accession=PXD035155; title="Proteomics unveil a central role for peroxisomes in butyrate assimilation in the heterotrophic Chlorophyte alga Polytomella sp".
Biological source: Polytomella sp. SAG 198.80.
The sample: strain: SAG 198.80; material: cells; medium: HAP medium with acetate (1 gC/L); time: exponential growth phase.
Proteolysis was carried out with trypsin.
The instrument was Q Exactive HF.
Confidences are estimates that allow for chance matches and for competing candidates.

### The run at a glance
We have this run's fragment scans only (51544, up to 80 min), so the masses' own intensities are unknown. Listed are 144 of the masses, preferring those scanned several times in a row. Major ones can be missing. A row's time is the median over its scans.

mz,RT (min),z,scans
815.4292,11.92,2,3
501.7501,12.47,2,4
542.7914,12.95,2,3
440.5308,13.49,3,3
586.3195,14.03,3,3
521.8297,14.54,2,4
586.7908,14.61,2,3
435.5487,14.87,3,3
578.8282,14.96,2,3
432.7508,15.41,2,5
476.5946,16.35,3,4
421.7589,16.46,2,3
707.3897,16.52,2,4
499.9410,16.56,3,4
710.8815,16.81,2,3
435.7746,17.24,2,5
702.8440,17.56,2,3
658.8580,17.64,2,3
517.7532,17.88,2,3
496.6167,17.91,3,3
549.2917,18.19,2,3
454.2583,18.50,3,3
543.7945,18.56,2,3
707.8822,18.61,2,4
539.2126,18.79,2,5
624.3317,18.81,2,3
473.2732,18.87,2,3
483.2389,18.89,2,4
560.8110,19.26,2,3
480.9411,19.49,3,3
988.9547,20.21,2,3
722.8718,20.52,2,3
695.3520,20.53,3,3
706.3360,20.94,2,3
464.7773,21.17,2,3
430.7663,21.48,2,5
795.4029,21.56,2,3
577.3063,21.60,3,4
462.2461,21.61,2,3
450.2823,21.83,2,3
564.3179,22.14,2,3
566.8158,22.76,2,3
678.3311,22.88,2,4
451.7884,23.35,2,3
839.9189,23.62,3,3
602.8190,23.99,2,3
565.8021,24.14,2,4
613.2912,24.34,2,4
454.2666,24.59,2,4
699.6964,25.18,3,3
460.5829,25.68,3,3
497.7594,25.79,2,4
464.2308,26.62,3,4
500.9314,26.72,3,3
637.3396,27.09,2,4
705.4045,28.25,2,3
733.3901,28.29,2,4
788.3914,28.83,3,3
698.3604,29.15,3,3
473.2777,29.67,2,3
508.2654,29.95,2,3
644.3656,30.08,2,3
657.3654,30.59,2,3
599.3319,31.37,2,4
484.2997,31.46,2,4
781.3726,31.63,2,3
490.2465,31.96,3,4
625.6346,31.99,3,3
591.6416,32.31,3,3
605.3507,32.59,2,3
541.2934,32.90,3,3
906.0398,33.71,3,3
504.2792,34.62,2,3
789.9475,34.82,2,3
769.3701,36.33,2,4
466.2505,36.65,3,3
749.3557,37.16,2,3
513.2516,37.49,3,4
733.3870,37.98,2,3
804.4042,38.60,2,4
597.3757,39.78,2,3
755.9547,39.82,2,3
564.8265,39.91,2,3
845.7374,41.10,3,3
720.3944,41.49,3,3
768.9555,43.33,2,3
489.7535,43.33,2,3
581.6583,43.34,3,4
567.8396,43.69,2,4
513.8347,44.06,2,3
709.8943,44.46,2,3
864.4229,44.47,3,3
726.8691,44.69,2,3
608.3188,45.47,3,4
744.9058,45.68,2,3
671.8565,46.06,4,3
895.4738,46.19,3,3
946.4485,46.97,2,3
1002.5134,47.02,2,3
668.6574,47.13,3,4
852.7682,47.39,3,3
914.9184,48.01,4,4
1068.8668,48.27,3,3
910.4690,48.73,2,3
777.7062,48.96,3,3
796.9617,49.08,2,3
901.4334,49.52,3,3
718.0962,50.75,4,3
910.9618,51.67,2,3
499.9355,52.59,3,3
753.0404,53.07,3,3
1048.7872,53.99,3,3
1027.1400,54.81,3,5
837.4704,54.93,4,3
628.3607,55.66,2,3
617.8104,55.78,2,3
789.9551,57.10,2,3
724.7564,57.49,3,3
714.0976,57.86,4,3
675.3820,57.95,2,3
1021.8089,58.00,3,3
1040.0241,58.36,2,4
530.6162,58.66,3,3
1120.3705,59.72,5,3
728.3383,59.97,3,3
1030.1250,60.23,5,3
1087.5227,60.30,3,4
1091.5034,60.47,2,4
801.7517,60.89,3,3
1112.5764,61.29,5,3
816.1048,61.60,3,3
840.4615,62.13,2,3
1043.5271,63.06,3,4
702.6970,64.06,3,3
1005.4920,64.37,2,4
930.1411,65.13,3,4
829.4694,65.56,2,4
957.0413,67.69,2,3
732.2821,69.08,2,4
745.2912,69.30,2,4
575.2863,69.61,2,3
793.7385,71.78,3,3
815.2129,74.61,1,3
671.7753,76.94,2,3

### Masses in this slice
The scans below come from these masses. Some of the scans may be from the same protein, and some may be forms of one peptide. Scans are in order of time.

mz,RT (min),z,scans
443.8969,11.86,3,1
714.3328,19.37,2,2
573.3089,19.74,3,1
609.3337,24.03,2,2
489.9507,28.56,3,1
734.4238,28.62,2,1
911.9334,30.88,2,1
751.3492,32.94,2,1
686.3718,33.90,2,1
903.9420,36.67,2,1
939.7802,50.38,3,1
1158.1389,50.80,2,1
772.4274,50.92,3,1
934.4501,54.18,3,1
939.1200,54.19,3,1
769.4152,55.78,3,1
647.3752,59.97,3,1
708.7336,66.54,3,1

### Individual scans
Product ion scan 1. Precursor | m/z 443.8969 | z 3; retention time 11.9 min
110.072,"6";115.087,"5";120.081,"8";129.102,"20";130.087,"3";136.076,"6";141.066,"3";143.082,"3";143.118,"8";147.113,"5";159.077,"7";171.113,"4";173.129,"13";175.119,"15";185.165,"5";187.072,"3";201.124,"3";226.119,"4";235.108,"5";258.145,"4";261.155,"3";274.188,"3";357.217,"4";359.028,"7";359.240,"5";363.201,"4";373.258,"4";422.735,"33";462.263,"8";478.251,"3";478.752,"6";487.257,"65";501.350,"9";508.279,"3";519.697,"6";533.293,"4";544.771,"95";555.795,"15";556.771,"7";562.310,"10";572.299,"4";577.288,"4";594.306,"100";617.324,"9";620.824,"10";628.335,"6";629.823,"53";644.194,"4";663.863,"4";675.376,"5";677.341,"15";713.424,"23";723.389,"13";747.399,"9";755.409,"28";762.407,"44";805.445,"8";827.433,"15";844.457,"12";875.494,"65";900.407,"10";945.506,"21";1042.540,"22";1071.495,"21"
What each peak is: a2 = 115.087, b2 = 143.082, internal AV-CO = 143.118, internal AV = 171.113, y1 = 175.119, y3 = 359.240, y7(2+) = 422.735, y8-H2O(2+) = 478.251, y8(2+) = 487.257, y9(2+) = 544.771, y10(2+) = 594.306, y5 = 617.324, y11-H2O(2+) = 620.824, y11(2+) = 629.823, y6-H2O = 755.409, y7-NH3 = 827.433, y7 = 844.457
Best candidate: AAVDEAREEALR
Match confidence: confident, 99%
From: Uncharacterized protein (PPAR00522_LOCUS7066, A0A7S0YB93, Polytomella parva)

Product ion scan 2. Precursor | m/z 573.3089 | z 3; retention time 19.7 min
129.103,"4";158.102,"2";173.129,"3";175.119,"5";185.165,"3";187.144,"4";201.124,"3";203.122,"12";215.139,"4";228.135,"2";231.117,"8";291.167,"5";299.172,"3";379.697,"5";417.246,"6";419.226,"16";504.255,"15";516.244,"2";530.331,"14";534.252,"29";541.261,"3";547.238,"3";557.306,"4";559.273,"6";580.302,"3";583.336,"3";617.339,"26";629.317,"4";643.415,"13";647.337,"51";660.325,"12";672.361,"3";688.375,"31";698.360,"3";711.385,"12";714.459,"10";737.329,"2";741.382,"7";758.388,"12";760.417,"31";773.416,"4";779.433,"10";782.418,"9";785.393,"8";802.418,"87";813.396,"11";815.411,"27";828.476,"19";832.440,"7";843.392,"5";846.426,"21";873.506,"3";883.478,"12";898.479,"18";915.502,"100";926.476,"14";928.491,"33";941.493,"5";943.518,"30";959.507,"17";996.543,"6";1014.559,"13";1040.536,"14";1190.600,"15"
What each peak is: no assignments
Best candidate: no confident match

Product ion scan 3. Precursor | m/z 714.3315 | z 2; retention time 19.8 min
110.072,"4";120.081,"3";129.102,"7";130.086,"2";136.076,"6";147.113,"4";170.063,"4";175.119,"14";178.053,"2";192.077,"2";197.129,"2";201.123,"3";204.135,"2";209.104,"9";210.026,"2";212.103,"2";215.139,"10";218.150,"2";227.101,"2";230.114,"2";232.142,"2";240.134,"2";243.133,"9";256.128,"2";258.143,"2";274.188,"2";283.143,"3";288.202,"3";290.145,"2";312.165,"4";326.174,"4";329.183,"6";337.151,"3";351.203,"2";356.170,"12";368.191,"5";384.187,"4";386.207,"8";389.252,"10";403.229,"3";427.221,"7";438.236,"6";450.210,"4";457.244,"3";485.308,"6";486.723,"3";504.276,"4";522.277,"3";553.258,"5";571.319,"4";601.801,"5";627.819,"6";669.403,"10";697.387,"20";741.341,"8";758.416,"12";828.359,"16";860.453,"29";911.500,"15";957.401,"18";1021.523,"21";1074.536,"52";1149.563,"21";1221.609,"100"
What each peak is: Imm-F = 120.081, y1-H2O = 129.102, y1-NH3 = 130.086, y1 = 147.113, y2 = 204.135, a2 = 215.139, b2 = 243.133, y3 = 351.203, y4 = 438.236, y5 = 553.258, y7 = 741.341, y8 = 828.359, y9 = 957.401
Best candidate: IEIDESSTDSFGK
Match confidence: confident, 99%
From: Uncharacterized protein (PPAR00522_LOCUS760, A0A7S0YDF8, Polytomella parva)

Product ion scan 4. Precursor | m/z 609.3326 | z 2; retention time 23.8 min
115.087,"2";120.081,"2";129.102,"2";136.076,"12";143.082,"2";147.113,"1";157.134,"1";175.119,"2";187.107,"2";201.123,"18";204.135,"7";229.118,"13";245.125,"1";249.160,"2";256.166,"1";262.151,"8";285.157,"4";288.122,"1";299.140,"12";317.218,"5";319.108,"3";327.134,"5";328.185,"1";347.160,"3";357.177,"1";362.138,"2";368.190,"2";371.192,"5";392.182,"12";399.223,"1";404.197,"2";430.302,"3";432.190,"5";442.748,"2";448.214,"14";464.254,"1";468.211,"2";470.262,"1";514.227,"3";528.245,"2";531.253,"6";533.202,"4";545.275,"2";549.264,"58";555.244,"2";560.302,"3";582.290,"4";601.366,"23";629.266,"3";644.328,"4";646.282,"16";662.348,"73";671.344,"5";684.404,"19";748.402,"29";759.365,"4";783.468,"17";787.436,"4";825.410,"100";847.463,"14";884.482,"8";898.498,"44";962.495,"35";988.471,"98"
What each peak is: a2 = 115.087, y1-H2O = 129.102, b2 = 143.082, y1 = 147.113, y2-NH3 = 187.107, y2 = 204.135, b3 = 256.166, y3 = 317.218, b4 = 371.192, y4 = 430.302, b5 = 470.262, y6 = 601.366, y7-CH4SO = 684.404, y7 = 748.402, y8-CH4SO = 783.468, y8 = 847.463, y9-CH4SO = 898.498, y9 = 962.495
Best candidate: AAIDVM[Oxidation]GNLIGK
Match confidence: confident, 99%
From: ADP,ATP carrier protein (PPAR00522_LOCUS7774, A0A7S0UWW6, Polytomella parva)
Apparently also in the isolation window: DIYYITGESR, 2+, precursor 608.80. Ions: y1 = 175.119, b2 = 229.118, y2 = 262.151, b3 = 392.182, y4 = 448.214, y5 = 549.264, b4 = 555.244, y6 = 662.348, y7 = 825.410, y8 = 988.471

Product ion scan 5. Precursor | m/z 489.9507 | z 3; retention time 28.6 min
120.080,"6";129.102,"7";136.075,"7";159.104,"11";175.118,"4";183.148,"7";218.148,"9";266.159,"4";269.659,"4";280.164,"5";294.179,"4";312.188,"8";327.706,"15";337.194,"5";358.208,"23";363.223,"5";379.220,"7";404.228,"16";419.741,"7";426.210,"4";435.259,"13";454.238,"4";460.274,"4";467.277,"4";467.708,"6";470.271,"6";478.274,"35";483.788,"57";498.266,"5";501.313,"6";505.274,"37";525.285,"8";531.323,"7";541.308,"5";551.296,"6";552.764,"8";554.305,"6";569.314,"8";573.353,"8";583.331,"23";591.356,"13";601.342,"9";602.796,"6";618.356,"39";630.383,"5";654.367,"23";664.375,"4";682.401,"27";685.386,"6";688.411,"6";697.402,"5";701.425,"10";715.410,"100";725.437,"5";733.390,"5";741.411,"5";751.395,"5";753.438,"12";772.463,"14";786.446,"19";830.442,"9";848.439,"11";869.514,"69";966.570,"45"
What each peak is: Imm-F = 120.080, y1-H2O = 129.102, y2 = 218.148, b2 = 266.159, internal PLT-H2O = 294.179, internal PLT = 312.188, y6(2+) = 358.208, y3 = 404.228, internal PLTW = 498.266, y4 = 505.274, b5 = 583.331, y5 = 618.356, b6 = 682.401, y6-H2O = 697.402, y6 = 715.410, a7 = 725.437, b7 = 753.438, y7 = 786.446
Best candidate: KHFLGVAPLTWAK
Match confidence: confident, 99%
From: ADP,ATP carrier protein (PPAR00522_LOCUS7774, A0A7S0UWW6, Polytomella parva)

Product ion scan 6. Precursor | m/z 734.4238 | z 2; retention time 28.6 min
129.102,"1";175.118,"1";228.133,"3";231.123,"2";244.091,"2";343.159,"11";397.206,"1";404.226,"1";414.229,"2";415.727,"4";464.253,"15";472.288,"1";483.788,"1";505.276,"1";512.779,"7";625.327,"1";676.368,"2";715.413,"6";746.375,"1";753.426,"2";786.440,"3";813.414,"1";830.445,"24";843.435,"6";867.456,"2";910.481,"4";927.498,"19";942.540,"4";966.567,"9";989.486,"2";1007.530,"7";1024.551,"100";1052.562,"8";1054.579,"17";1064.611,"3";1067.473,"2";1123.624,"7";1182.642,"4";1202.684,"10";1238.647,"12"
Same neutral mass as scan 5, in a different charge state and at about the same time. Shared peaks include that scan's b7, y3, y4, y6 and y7.
What each peak is: y1-H2O = 129.102, y3 = 404.226, y4 = 505.276, y6 = 715.413, b7 = 753.426, y7 = 786.440, y9 = 942.540, b10 = 1064.611, y11 = 1202.684
Best candidate: KHFLGVAPLTWAK
Match confidence: probable, 90%
From: ADP,ATP carrier protein (PPAR00522_LOCUS7774, A0A7S0UWW6, Polytomella parva)
Apparently also in the isolation window: VQDVPPPGGFPSIR, 2+, precursor 733.39. Ions: y1 = 175.118, b2 = 228.133, b3 = 343.159, y4 = 472.288, y6 = 676.368, y8 = 830.445, y9 = 927.498, y10 = 1024.551, y11 = 1123.624, y12 = 1238.647

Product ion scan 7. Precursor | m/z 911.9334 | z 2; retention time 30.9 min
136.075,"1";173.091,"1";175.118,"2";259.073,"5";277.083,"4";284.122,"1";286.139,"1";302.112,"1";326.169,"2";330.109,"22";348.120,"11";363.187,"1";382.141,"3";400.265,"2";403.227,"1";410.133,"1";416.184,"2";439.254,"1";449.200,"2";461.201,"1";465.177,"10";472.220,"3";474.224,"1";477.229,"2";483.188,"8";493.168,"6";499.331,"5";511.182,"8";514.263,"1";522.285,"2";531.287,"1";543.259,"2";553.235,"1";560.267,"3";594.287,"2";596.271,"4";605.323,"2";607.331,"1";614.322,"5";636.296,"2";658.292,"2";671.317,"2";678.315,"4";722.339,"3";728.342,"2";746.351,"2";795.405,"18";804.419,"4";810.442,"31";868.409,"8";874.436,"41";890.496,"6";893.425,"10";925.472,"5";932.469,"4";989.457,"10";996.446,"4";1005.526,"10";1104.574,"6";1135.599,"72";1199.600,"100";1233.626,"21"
What each peak is: Imm-Y = 136.075, b2-H2O = 259.073, b2 = 277.083, b3-CH4SO = 284.122, internal PLD = 326.169, b3-H2O = 330.109, b3 = 348.120, internal M[Oxidation]AY = 382.141, y4 = 403.227, internal IPLD = 439.254, internal PVM[Oxidation]Q = 472.220, a4 = 483.188, b4-H2O = 493.168, b4 = 511.182, y5-NH3 = 514.263, internal PLDPV = 522.285, y5 = 531.287, y10-NH3(2+) = 543.259, b5-CH4SO = 560.267, y6-CH4SO = 614.322, internal PVM[Oxidation]QAQ = 671.317, y6 = 678.315, y8-CH4SO = 810.442, y8 = 874.436, y9-CH4SO = 925.472, y9 = 989.457, y11-CH4SO = 1135.599, y11 = 1199.600
Best candidate: EM[Oxidation]AYIPLDPVM[Oxidation]QAQGK
Match confidence: confident, 99%
From: ADP,ATP carrier protein (PPAR00522_LOCUS7774, A0A7S0UWW6, Polytomella parva)

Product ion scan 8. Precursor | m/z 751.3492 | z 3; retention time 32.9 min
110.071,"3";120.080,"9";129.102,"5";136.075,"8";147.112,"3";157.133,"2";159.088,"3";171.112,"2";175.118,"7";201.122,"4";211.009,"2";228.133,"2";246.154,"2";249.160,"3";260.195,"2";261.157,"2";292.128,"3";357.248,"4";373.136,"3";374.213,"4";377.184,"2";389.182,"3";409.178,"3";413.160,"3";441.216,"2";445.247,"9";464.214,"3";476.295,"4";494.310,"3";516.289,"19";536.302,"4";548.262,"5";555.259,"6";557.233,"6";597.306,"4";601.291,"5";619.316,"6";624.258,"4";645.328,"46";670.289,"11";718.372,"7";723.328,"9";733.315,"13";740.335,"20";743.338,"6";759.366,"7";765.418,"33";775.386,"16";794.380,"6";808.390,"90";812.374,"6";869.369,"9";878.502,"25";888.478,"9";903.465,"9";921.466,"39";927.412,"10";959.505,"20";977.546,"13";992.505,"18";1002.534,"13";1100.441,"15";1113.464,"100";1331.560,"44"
What each peak is: Imm-F = 120.080, Imm-Y = 136.075, y1 = 175.118, y2 = 246.154, internal DAAD = 373.136, y3 = 374.213, y4 = 445.247, b9(2+) = 464.214, y5 = 516.289, b11(2+) = 557.233, y6 = 645.328, b6 = 670.289, b7-H2O = 723.328, b8-H2O = 794.380, y7 = 808.390, b8 = 812.374, y8-H2O = 903.465, y8 = 921.466, b9 = 927.412, y9 = 992.505, b11 = 1113.464, b13 = 1331.560
Best candidate: KEPEADAADADFALYEAAQAR
Match confidence: confident, 99%
From: Upf1 domain-containing protein (PPAR00522_LOCUS6496, A0A7S0YDA7, Polytomella parva)

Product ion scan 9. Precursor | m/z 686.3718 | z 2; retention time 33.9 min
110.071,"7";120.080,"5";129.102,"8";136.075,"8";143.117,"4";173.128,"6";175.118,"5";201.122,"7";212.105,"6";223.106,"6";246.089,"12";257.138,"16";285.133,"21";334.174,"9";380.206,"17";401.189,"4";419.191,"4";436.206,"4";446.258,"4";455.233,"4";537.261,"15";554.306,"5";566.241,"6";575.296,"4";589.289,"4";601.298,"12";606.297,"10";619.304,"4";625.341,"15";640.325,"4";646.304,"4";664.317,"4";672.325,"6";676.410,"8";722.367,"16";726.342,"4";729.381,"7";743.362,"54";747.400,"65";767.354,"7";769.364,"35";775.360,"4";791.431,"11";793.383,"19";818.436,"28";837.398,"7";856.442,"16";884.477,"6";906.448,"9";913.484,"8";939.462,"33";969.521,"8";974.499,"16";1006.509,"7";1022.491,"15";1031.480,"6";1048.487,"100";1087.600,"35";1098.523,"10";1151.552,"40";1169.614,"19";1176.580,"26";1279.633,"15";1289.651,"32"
What each peak is: Imm-H = 110.071, Imm-F = 120.080, y1-H2O = 129.102, y2-NH3 = 201.122, a2 = 257.138, b2 = 285.133, b3-H2O = 380.206, y3-NH3 = 419.191, b4 = 455.233, y4 = 537.261, b5 = 554.306, internal PLTW[Dioxidation]A = 601.298, b6 = 625.341, y6-H2O = 729.381, y6 = 747.400, y7 = 818.436, y10 = 1087.600
Best candidate: HFLGVAPLTW[Dioxidation]AK
Match confidence: possible, 40%
Lower-ranked matches: none of these [possible, 60%]
From: ADP,ATP carrier protein (PPAR00522_LOCUS7774, A0A7S0UWW6, Polytomella parva), if the peptide is right

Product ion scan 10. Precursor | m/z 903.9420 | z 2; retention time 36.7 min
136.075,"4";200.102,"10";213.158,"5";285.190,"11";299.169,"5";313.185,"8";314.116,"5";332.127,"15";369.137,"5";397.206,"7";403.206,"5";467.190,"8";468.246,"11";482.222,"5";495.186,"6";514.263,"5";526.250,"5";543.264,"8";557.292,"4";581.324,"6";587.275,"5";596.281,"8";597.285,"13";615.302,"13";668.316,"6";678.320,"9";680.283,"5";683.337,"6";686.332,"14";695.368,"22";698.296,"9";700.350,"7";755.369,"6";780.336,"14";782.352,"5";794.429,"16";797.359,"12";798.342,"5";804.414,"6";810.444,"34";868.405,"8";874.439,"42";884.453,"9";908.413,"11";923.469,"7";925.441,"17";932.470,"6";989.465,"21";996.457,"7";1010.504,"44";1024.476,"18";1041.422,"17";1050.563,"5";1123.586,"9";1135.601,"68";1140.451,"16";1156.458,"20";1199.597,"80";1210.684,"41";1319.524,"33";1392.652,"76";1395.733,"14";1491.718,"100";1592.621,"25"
Compared with scan 7, this peptide measures about 15.98 Da lighter. The peaks in common include scan 7's y6, y8, y9 and y11. Shifted by that mass: that scan's b4 to 495.186.
What each peak is: Imm-Y = 136.075, b3-H2O = 314.116, b3 = 332.127, a4 = 467.190, b4 = 495.186, y5-NH3 = 514.263, y10-NH3(2+) = 543.264, y6 = 678.320, y8-CH4SO = 810.444, y8 = 874.439, y9 = 989.465, y11-CH4SO = 1135.601, y11 = 1199.597
Best candidate: EMAYIPLDPVM[Oxidation]QAQGK
Match confidence: probable, 90%
From: ADP,ATP carrier protein (PPAR00522_LOCUS7774, A0A7S0UWW6, Polytomella parva)

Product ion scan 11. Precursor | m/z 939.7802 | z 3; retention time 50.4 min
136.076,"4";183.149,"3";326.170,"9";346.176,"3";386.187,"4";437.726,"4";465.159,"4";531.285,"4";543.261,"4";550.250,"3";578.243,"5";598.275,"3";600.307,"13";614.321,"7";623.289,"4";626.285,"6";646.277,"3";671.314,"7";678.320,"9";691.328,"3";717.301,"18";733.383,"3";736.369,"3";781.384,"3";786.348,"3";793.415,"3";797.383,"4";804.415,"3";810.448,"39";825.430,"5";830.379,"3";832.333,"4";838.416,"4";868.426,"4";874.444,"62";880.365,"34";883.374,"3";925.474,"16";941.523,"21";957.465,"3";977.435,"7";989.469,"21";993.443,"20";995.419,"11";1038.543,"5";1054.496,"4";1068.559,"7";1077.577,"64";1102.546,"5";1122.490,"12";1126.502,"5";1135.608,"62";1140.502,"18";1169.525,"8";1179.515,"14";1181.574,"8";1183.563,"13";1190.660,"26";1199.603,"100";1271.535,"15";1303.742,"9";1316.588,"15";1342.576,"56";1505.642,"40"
Against scan 7, the neutral mass is about 994.47 Da heavier. The peaks in common include scan 7's y5, y6, y8, y9 and y11. Shifted by that mass: scan 7's b2 to 1271.535 (b10 here), b3 to 1342.576 (b11 here), b4 to 1505.642 (b12 here).
What each peak is: Imm-Y = 136.076, internal PLD = 326.170, b3-H2O = 346.176, internal PC[Carbamidomethyl]K = 386.187, y8(2+) = 437.726, y5 = 531.285, y10-NH3(2+) = 543.261, y11(2+) = 600.307, y6-CH4SO = 614.321, b5 = 626.285, internal PVM[Oxidation]QAQ = 671.314, y6 = 678.320, internal PC[Carbamidomethyl]KEMA = 717.301, y8-CH4SO = 810.448, y8 = 874.444, b7 = 883.374, y9-CH4SO = 925.474, y9 = 989.469, b8-H2O = 993.443, y10 = 1102.546, b9-H2O = 1122.490, y11-CH4SO = 1135.608, b9 = 1140.502, y11 = 1199.603, b10 = 1271.535, b11 = 1342.576, b12 = 1505.642
Best candidate: YSLFDPC[Carbamidomethyl]KEMAYIPLDPVM[Oxidation]QAQGK
Match confidence: confident, 99%
From: ADP,ATP carrier protein (PPAR00522_LOCUS7774, A0A7S0UWW6, Polytomella parva)

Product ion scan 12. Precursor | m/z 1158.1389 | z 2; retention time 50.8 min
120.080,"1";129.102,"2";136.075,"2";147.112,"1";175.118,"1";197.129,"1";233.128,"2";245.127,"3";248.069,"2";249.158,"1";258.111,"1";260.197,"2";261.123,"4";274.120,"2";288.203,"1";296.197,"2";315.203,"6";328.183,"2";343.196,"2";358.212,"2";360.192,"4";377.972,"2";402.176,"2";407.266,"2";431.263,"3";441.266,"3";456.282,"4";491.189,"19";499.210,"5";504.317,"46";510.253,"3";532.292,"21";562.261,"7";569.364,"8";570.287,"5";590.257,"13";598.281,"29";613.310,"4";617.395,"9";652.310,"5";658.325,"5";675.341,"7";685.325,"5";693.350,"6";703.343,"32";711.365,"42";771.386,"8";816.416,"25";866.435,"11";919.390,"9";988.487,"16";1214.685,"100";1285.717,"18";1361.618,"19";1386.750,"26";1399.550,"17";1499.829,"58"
What each peak is: Imm-F = 120.080, y1-H2O = 129.102, y1 = 147.112, internal PF = 245.127, b2 = 248.069, y2 = 260.197, internal DVL = 328.183, internal KDV = 343.196, internal IPF = 358.212, y3 = 407.266, internal DVLI = 441.266, internal KDVL = 456.282, b4 = 491.189, internal PGSGAE = 499.210, y4 = 504.317, a5 = 562.261, b5 = 590.257, y5 = 617.395, b6-H2O = 685.325, b6 = 703.343, b7 = 816.416, y12 = 1214.685, y13 = 1285.717, y14 = 1386.750, y15 = 1499.829
Best candidate: SC[Carbamidomethyl]KDVLIITAPGSGAEVIPFLK
Match confidence: confident, 99%
From: ADP,ATP carrier protein (PPAR00522_LOCUS7774, A0A7S0UWW6, Polytomella parva)

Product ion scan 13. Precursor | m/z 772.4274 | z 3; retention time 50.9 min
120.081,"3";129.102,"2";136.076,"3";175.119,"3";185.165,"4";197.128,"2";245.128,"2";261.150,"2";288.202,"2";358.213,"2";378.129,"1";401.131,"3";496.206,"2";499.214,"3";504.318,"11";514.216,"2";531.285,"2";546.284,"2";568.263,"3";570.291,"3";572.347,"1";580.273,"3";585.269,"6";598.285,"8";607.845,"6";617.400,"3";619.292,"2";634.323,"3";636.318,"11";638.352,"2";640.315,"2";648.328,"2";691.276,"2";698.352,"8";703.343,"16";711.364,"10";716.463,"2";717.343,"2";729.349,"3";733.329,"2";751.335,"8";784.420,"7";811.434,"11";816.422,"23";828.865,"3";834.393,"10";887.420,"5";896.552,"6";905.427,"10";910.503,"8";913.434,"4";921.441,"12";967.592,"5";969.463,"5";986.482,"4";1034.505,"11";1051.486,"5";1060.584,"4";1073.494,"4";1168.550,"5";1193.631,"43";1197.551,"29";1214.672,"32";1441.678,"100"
Same neutral mass as scan 12, in a different charge state and at about the same time. Recurring here: that scan's b6, b7, y4, y5 and y12.
What each peak is: Imm-F = 120.081, y1-H2O = 129.102, y4 = 504.318, y12(2+) = 607.845, y5 = 617.400, b6 = 703.343, y6 = 716.463, b7 = 816.422, y10 = 1060.584, y12 = 1214.672
Best candidate: SC[Carbamidomethyl]KDVLIITAPGSGAEVIPFLK
Match confidence: probable, 90%
From: ADP,ATP carrier protein (PPAR00522_LOCUS7774, A0A7S0UWW6, Polytomella parva)

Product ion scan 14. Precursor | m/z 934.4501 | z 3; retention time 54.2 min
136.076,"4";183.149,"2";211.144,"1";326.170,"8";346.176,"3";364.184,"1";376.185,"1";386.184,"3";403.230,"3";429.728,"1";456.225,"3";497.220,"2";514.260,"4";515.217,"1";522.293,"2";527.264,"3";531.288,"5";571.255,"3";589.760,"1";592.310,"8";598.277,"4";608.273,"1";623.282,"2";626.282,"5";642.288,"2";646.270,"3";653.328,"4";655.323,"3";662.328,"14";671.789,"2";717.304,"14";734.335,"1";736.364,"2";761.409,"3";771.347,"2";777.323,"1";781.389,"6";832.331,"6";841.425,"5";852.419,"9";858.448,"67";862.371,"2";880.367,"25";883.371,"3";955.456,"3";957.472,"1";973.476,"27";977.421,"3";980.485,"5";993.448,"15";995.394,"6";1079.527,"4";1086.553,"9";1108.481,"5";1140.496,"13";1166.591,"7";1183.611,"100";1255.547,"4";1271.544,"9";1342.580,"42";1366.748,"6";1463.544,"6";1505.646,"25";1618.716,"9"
Relative to scan 11, this peptide measures about 15.99 Da lighter. Recurring here: that scan's b5, b7, b9, b10, b11, b12 and y5. Moved by the same mass, divided by the ion's charge: scan 11's y6 to 662.328, y8 to 858.448, y8(2+) to 429.728, y9 to 973.476, y10 to 1086.553.
What each peak is: Imm-Y = 136.076, internal IP-CO = 183.149, internal IP = 211.144, internal PLD = 326.170, b3-H2O = 346.176, b3 = 364.184, internal LFD = 376.185, internal PC[Carbamidomethyl]K = 386.184, y4 = 403.230, y8(2+) = 429.728, internal PVMQ = 456.225, y5-NH3 = 514.260, internal PLDPV = 522.293, internal PVMQA = 527.264, y5 = 531.288, y11(2+) = 592.310, b5-H2O = 608.273, b5 = 626.282, internal PC[Carbamidomethyl]KEM = 646.270, internal PLDPVM = 653.328, internal PVMQAQ = 655.323, y6 = 662.328, b11(2+) = 671.789, internal PC[Carbamidomethyl]KEMA = 717.304, y8-NH3 = 841.425, y8 = 858.448, b7 = 883.371, y9-H2O = 955.456, y9 = 973.476, b8-H2O = 993.448, y19-H2O(2+) = 1079.527, y10 = 1086.553, b9 = 1140.496, y11-NH3 = 1166.591, y11 = 1183.611, b10 = 1271.544, b11 = 1342.580, b12 = 1505.646, b13 = 1618.716
Best candidate: YSLFDPC[Carbamidomethyl]KEMAYIPLDPVMQAQGK
Match confidence: confident, 99%
From: ADP,ATP carrier protein (PPAR00522_LOCUS7774, A0A7S0UWW6, Polytomella parva)

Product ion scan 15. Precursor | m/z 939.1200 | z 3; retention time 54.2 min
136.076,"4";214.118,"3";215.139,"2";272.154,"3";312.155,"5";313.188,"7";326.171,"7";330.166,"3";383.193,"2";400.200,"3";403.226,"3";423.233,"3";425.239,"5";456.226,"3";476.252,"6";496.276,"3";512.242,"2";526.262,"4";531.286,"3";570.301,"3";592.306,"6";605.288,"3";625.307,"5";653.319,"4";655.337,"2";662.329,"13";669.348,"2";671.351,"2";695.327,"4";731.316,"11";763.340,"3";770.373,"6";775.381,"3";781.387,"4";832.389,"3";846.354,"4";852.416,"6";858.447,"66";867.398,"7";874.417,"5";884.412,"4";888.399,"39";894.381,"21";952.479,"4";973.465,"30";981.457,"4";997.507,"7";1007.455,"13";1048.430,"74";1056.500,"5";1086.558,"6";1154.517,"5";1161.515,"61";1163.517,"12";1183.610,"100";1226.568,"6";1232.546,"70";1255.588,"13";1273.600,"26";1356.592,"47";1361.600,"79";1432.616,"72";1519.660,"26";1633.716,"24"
What each peak is: no assignments
Best candidate: unidentified

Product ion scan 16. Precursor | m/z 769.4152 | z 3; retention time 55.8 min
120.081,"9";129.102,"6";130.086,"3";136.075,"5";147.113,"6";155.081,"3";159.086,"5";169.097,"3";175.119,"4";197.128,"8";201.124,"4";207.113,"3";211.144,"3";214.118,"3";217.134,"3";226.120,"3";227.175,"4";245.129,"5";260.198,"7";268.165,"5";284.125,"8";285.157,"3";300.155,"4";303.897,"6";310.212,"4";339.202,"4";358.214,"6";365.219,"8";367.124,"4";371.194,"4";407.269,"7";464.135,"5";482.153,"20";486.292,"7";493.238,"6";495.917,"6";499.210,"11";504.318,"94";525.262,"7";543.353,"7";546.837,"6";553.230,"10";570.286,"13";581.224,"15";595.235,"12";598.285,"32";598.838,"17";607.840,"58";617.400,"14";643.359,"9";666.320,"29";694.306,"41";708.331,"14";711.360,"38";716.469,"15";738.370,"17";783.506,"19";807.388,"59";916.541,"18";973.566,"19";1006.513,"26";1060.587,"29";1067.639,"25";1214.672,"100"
Relative to scan 13, the neutral mass is about 9.04 Da lighter. Recurring here: scan 13's y4, y5, y6, y10, y12 and y12(2+). Moved by the same mass: scan 13's b6 to 694.306, b7 to 807.388.
What each peak is: Imm-F = 120.081, y1-H2O = 129.102, y1-NH3 = 130.086, y1 = 147.113, internal PG = 155.081, internal AP = 169.097, internal IP = 211.144, internal PF-CO = 217.134, internal APG = 226.120, internal LI = 227.175, internal PF = 245.129, y2 = 260.198, internal AEV = 300.155, internal VIP = 310.212, internal IPF = 358.214, b3 = 367.124, y3 = 407.269, b4 = 482.153, internal PGSGAE = 499.210, y4 = 504.318, a5 = 553.230, b5 = 581.224, y12-H2O(2+) = 598.838, y12(2+) = 607.840, y5 = 617.400, y13(2+) = 643.359, b6 = 694.306, y6 = 716.469, b7 = 807.388, y8 = 916.541, y9 = 973.566, y10 = 1060.587, y12 = 1214.672
Best candidate: SC[Trioxidation]KDVLIITAPGSGAEVIPFLK
Match confidence: possible, 60%
Lower-ranked matches: none of these [possible, 40%]
From: ADP,ATP carrier protein (PPAR00522_LOCUS7774, A0A7S0UWW6, Polytomella parva), if the peptide is right

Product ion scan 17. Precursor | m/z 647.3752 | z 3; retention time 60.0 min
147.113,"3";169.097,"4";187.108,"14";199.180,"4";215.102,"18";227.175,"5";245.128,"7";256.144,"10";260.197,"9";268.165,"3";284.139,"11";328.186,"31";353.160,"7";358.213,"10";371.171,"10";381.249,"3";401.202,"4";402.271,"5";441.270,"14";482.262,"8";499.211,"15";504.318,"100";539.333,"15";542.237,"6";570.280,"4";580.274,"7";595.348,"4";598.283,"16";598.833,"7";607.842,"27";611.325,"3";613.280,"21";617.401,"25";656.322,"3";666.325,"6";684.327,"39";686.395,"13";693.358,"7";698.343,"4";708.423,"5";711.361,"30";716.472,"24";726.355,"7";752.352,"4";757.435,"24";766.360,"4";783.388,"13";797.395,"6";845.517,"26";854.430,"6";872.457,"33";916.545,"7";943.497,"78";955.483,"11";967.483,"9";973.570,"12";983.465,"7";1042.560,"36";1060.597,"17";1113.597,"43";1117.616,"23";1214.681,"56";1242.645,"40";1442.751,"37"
Against scan 13, the neutral mass is about 375.16 Da lighter. Shared peaks include that scan's y4, y5, y6, y10, y12 and y12(2+). Shifted by that mass: scan 13's b6 to 328.186 (b3 here), b7 to 441.270 (b4 here).
What each peak is: y1 = 147.113, a2 = 187.108, b2 = 215.102, y2 = 260.197, b3 = 328.186, internal IPF = 358.213, b4 = 441.270, internal PGSGAE = 499.211, y4 = 504.318, y12-H2O(2+) = 598.833, y12(2+) = 607.842, y5 = 617.401, b7-H2O = 708.423, y6 = 716.472, y7 = 845.517, y8 = 916.545, y9 = 973.570, y10 = 1060.597, y11 = 1117.616, y12 = 1214.681
Best candidate: DVLIITAPGSGAEVIPFLK
Match confidence: confident, 99%
From: ADP,ATP carrier protein (PPAR00522_LOCUS7774, A0A7S0UWW6, Polytomella parva)
Apparently also in the isolation window: VNPWSIEAVADAFHAAIK, 3+, precursor 647.01. Ions: y4 = 402.271, y5 = 539.333, y6 = 686.395, y7 = 757.435, y8 = 872.457, y9 = 943.497, y10 = 1042.560, y11 = 1113.597, y12 = 1242.645

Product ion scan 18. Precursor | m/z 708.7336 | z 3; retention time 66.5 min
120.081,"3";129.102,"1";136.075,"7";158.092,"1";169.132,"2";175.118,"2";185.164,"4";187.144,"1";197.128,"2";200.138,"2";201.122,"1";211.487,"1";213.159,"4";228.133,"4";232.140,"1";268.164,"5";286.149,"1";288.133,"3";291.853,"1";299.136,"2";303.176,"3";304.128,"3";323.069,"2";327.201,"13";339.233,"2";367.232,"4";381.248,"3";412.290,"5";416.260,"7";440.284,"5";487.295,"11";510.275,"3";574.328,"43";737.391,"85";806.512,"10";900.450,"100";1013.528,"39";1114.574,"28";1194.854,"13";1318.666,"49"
What each peak is: Imm-F = 120.081, Imm-Y = 136.075, y1-NH3 = 158.092, internal PV-CO = 169.132, y1 = 175.118, a2 = 185.164, internal PV = 197.128, internal LN-CO = 200.138, b2 = 213.159, internal LN = 228.133, y2 = 232.140, internal PVA = 268.164, y3-NH3 = 286.149, y3 = 303.176, b3 = 327.201, internal PVAV = 367.232, internal LPVA = 381.248, a4 = 412.290, y4 = 416.260, b4 = 440.284, y5 = 487.295, y6 = 574.328, y7 = 737.391, b8 = 806.512, y8 = 900.450, y9 = 1013.528, y10 = 1114.574, y12 = 1318.666
Best candidate: VLNLPVAVGFTLYYSALAGR
Match confidence: confident, 99%
From: ADP,ATP carrier protein (PPAR00522_LOCUS7774, A0A7S0UWW6, Polytomella parva)

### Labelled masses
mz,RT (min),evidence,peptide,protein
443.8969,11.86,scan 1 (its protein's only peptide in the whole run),AAVDEAREEALR,Uncharacterized protein (A0A7S0YB93) (rests on one peptide)
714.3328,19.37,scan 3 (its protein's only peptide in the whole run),IEIDESSTDSFGK,Uncharacterized protein (A0A7S0YDF8) (rests on one peptide)
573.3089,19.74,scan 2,not assigned,-
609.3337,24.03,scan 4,AAIDVM[Oxidation]GNLIGK,"ADP,ATP carrier protein (A0A7S0UWW6)"
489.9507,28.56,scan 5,KHFLGVAPLTWAK,"ADP,ATP carrier protein (A0A7S0UWW6)"
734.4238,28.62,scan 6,KHFLGVAPLTWAK,"ADP,ATP carrier protein (A0A7S0UWW6)"
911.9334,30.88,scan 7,EM[Oxidation]AYIPLDPVM[Oxidation]QAQGK,"ADP,ATP carrier protein (A0A7S0UWW6)"
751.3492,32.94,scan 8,KEPEADAADADFALYEAAQAR,Upf1 domain-containing protein (A0A7S0YDA7)
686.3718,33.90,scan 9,HFLGVAPLTW[Dioxidation]AK (only a guess),"ADP,ATP carrier protein (A0A7S0UWW6), if the peptide is right"
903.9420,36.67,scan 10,EMAYIPLDPVM[Oxidation]QAQGK,"ADP,ATP carrier protein (A0A7S0UWW6)"
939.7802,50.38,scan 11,YSLFDPC[Carbamidomethyl]KEMAYIPLDPVM[Oxidation]QAQGK,"ADP,ATP carrier protein (A0A7S0UWW6)"
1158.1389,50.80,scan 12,SC[Carbamidomethyl]KDVLIITAPGSGAEVIPFLK,"ADP,ATP carrier protein (A0A7S0UWW6)"
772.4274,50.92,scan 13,SC[Carbamidomethyl]KDVLIITAPGSGAEVIPFLK,"ADP,ATP carrier protein (A0A7S0UWW6)"
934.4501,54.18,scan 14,YSLFDPC[Carbamidomethyl]KEMAYIPLDPVMQAQGK,"ADP,ATP carrier protein (A0A7S0UWW6)"
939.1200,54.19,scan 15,not assigned,-
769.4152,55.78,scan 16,SC[Trioxidation]KDVLIITAPGSGAEVIPFLK (uncertain),"ADP,ATP carrier protein (A0A7S0UWW6), if the peptide is right"
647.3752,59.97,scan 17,DVLIITAPGSGAEVIPFLK,"ADP,ATP carrier protein (A0A7S0UWW6)"
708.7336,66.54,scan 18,VLNLPVAVGFTLYYSALAGR,"ADP,ATP carrier protein (A0A7S0UWW6)"

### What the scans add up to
- Scans 4, 5, 6, 7, 10, 11, 12, 13, 14, 17 and 18: 7 peptides of ADP,ATP carrier protein (PPAR00522_LOCUS7774, A0A7S0UWW6, Polytomella parva). These scans cover residues 83-95, 115-156 and 482-517 of its 593 residues. Scans 9 and 16 may belong here too.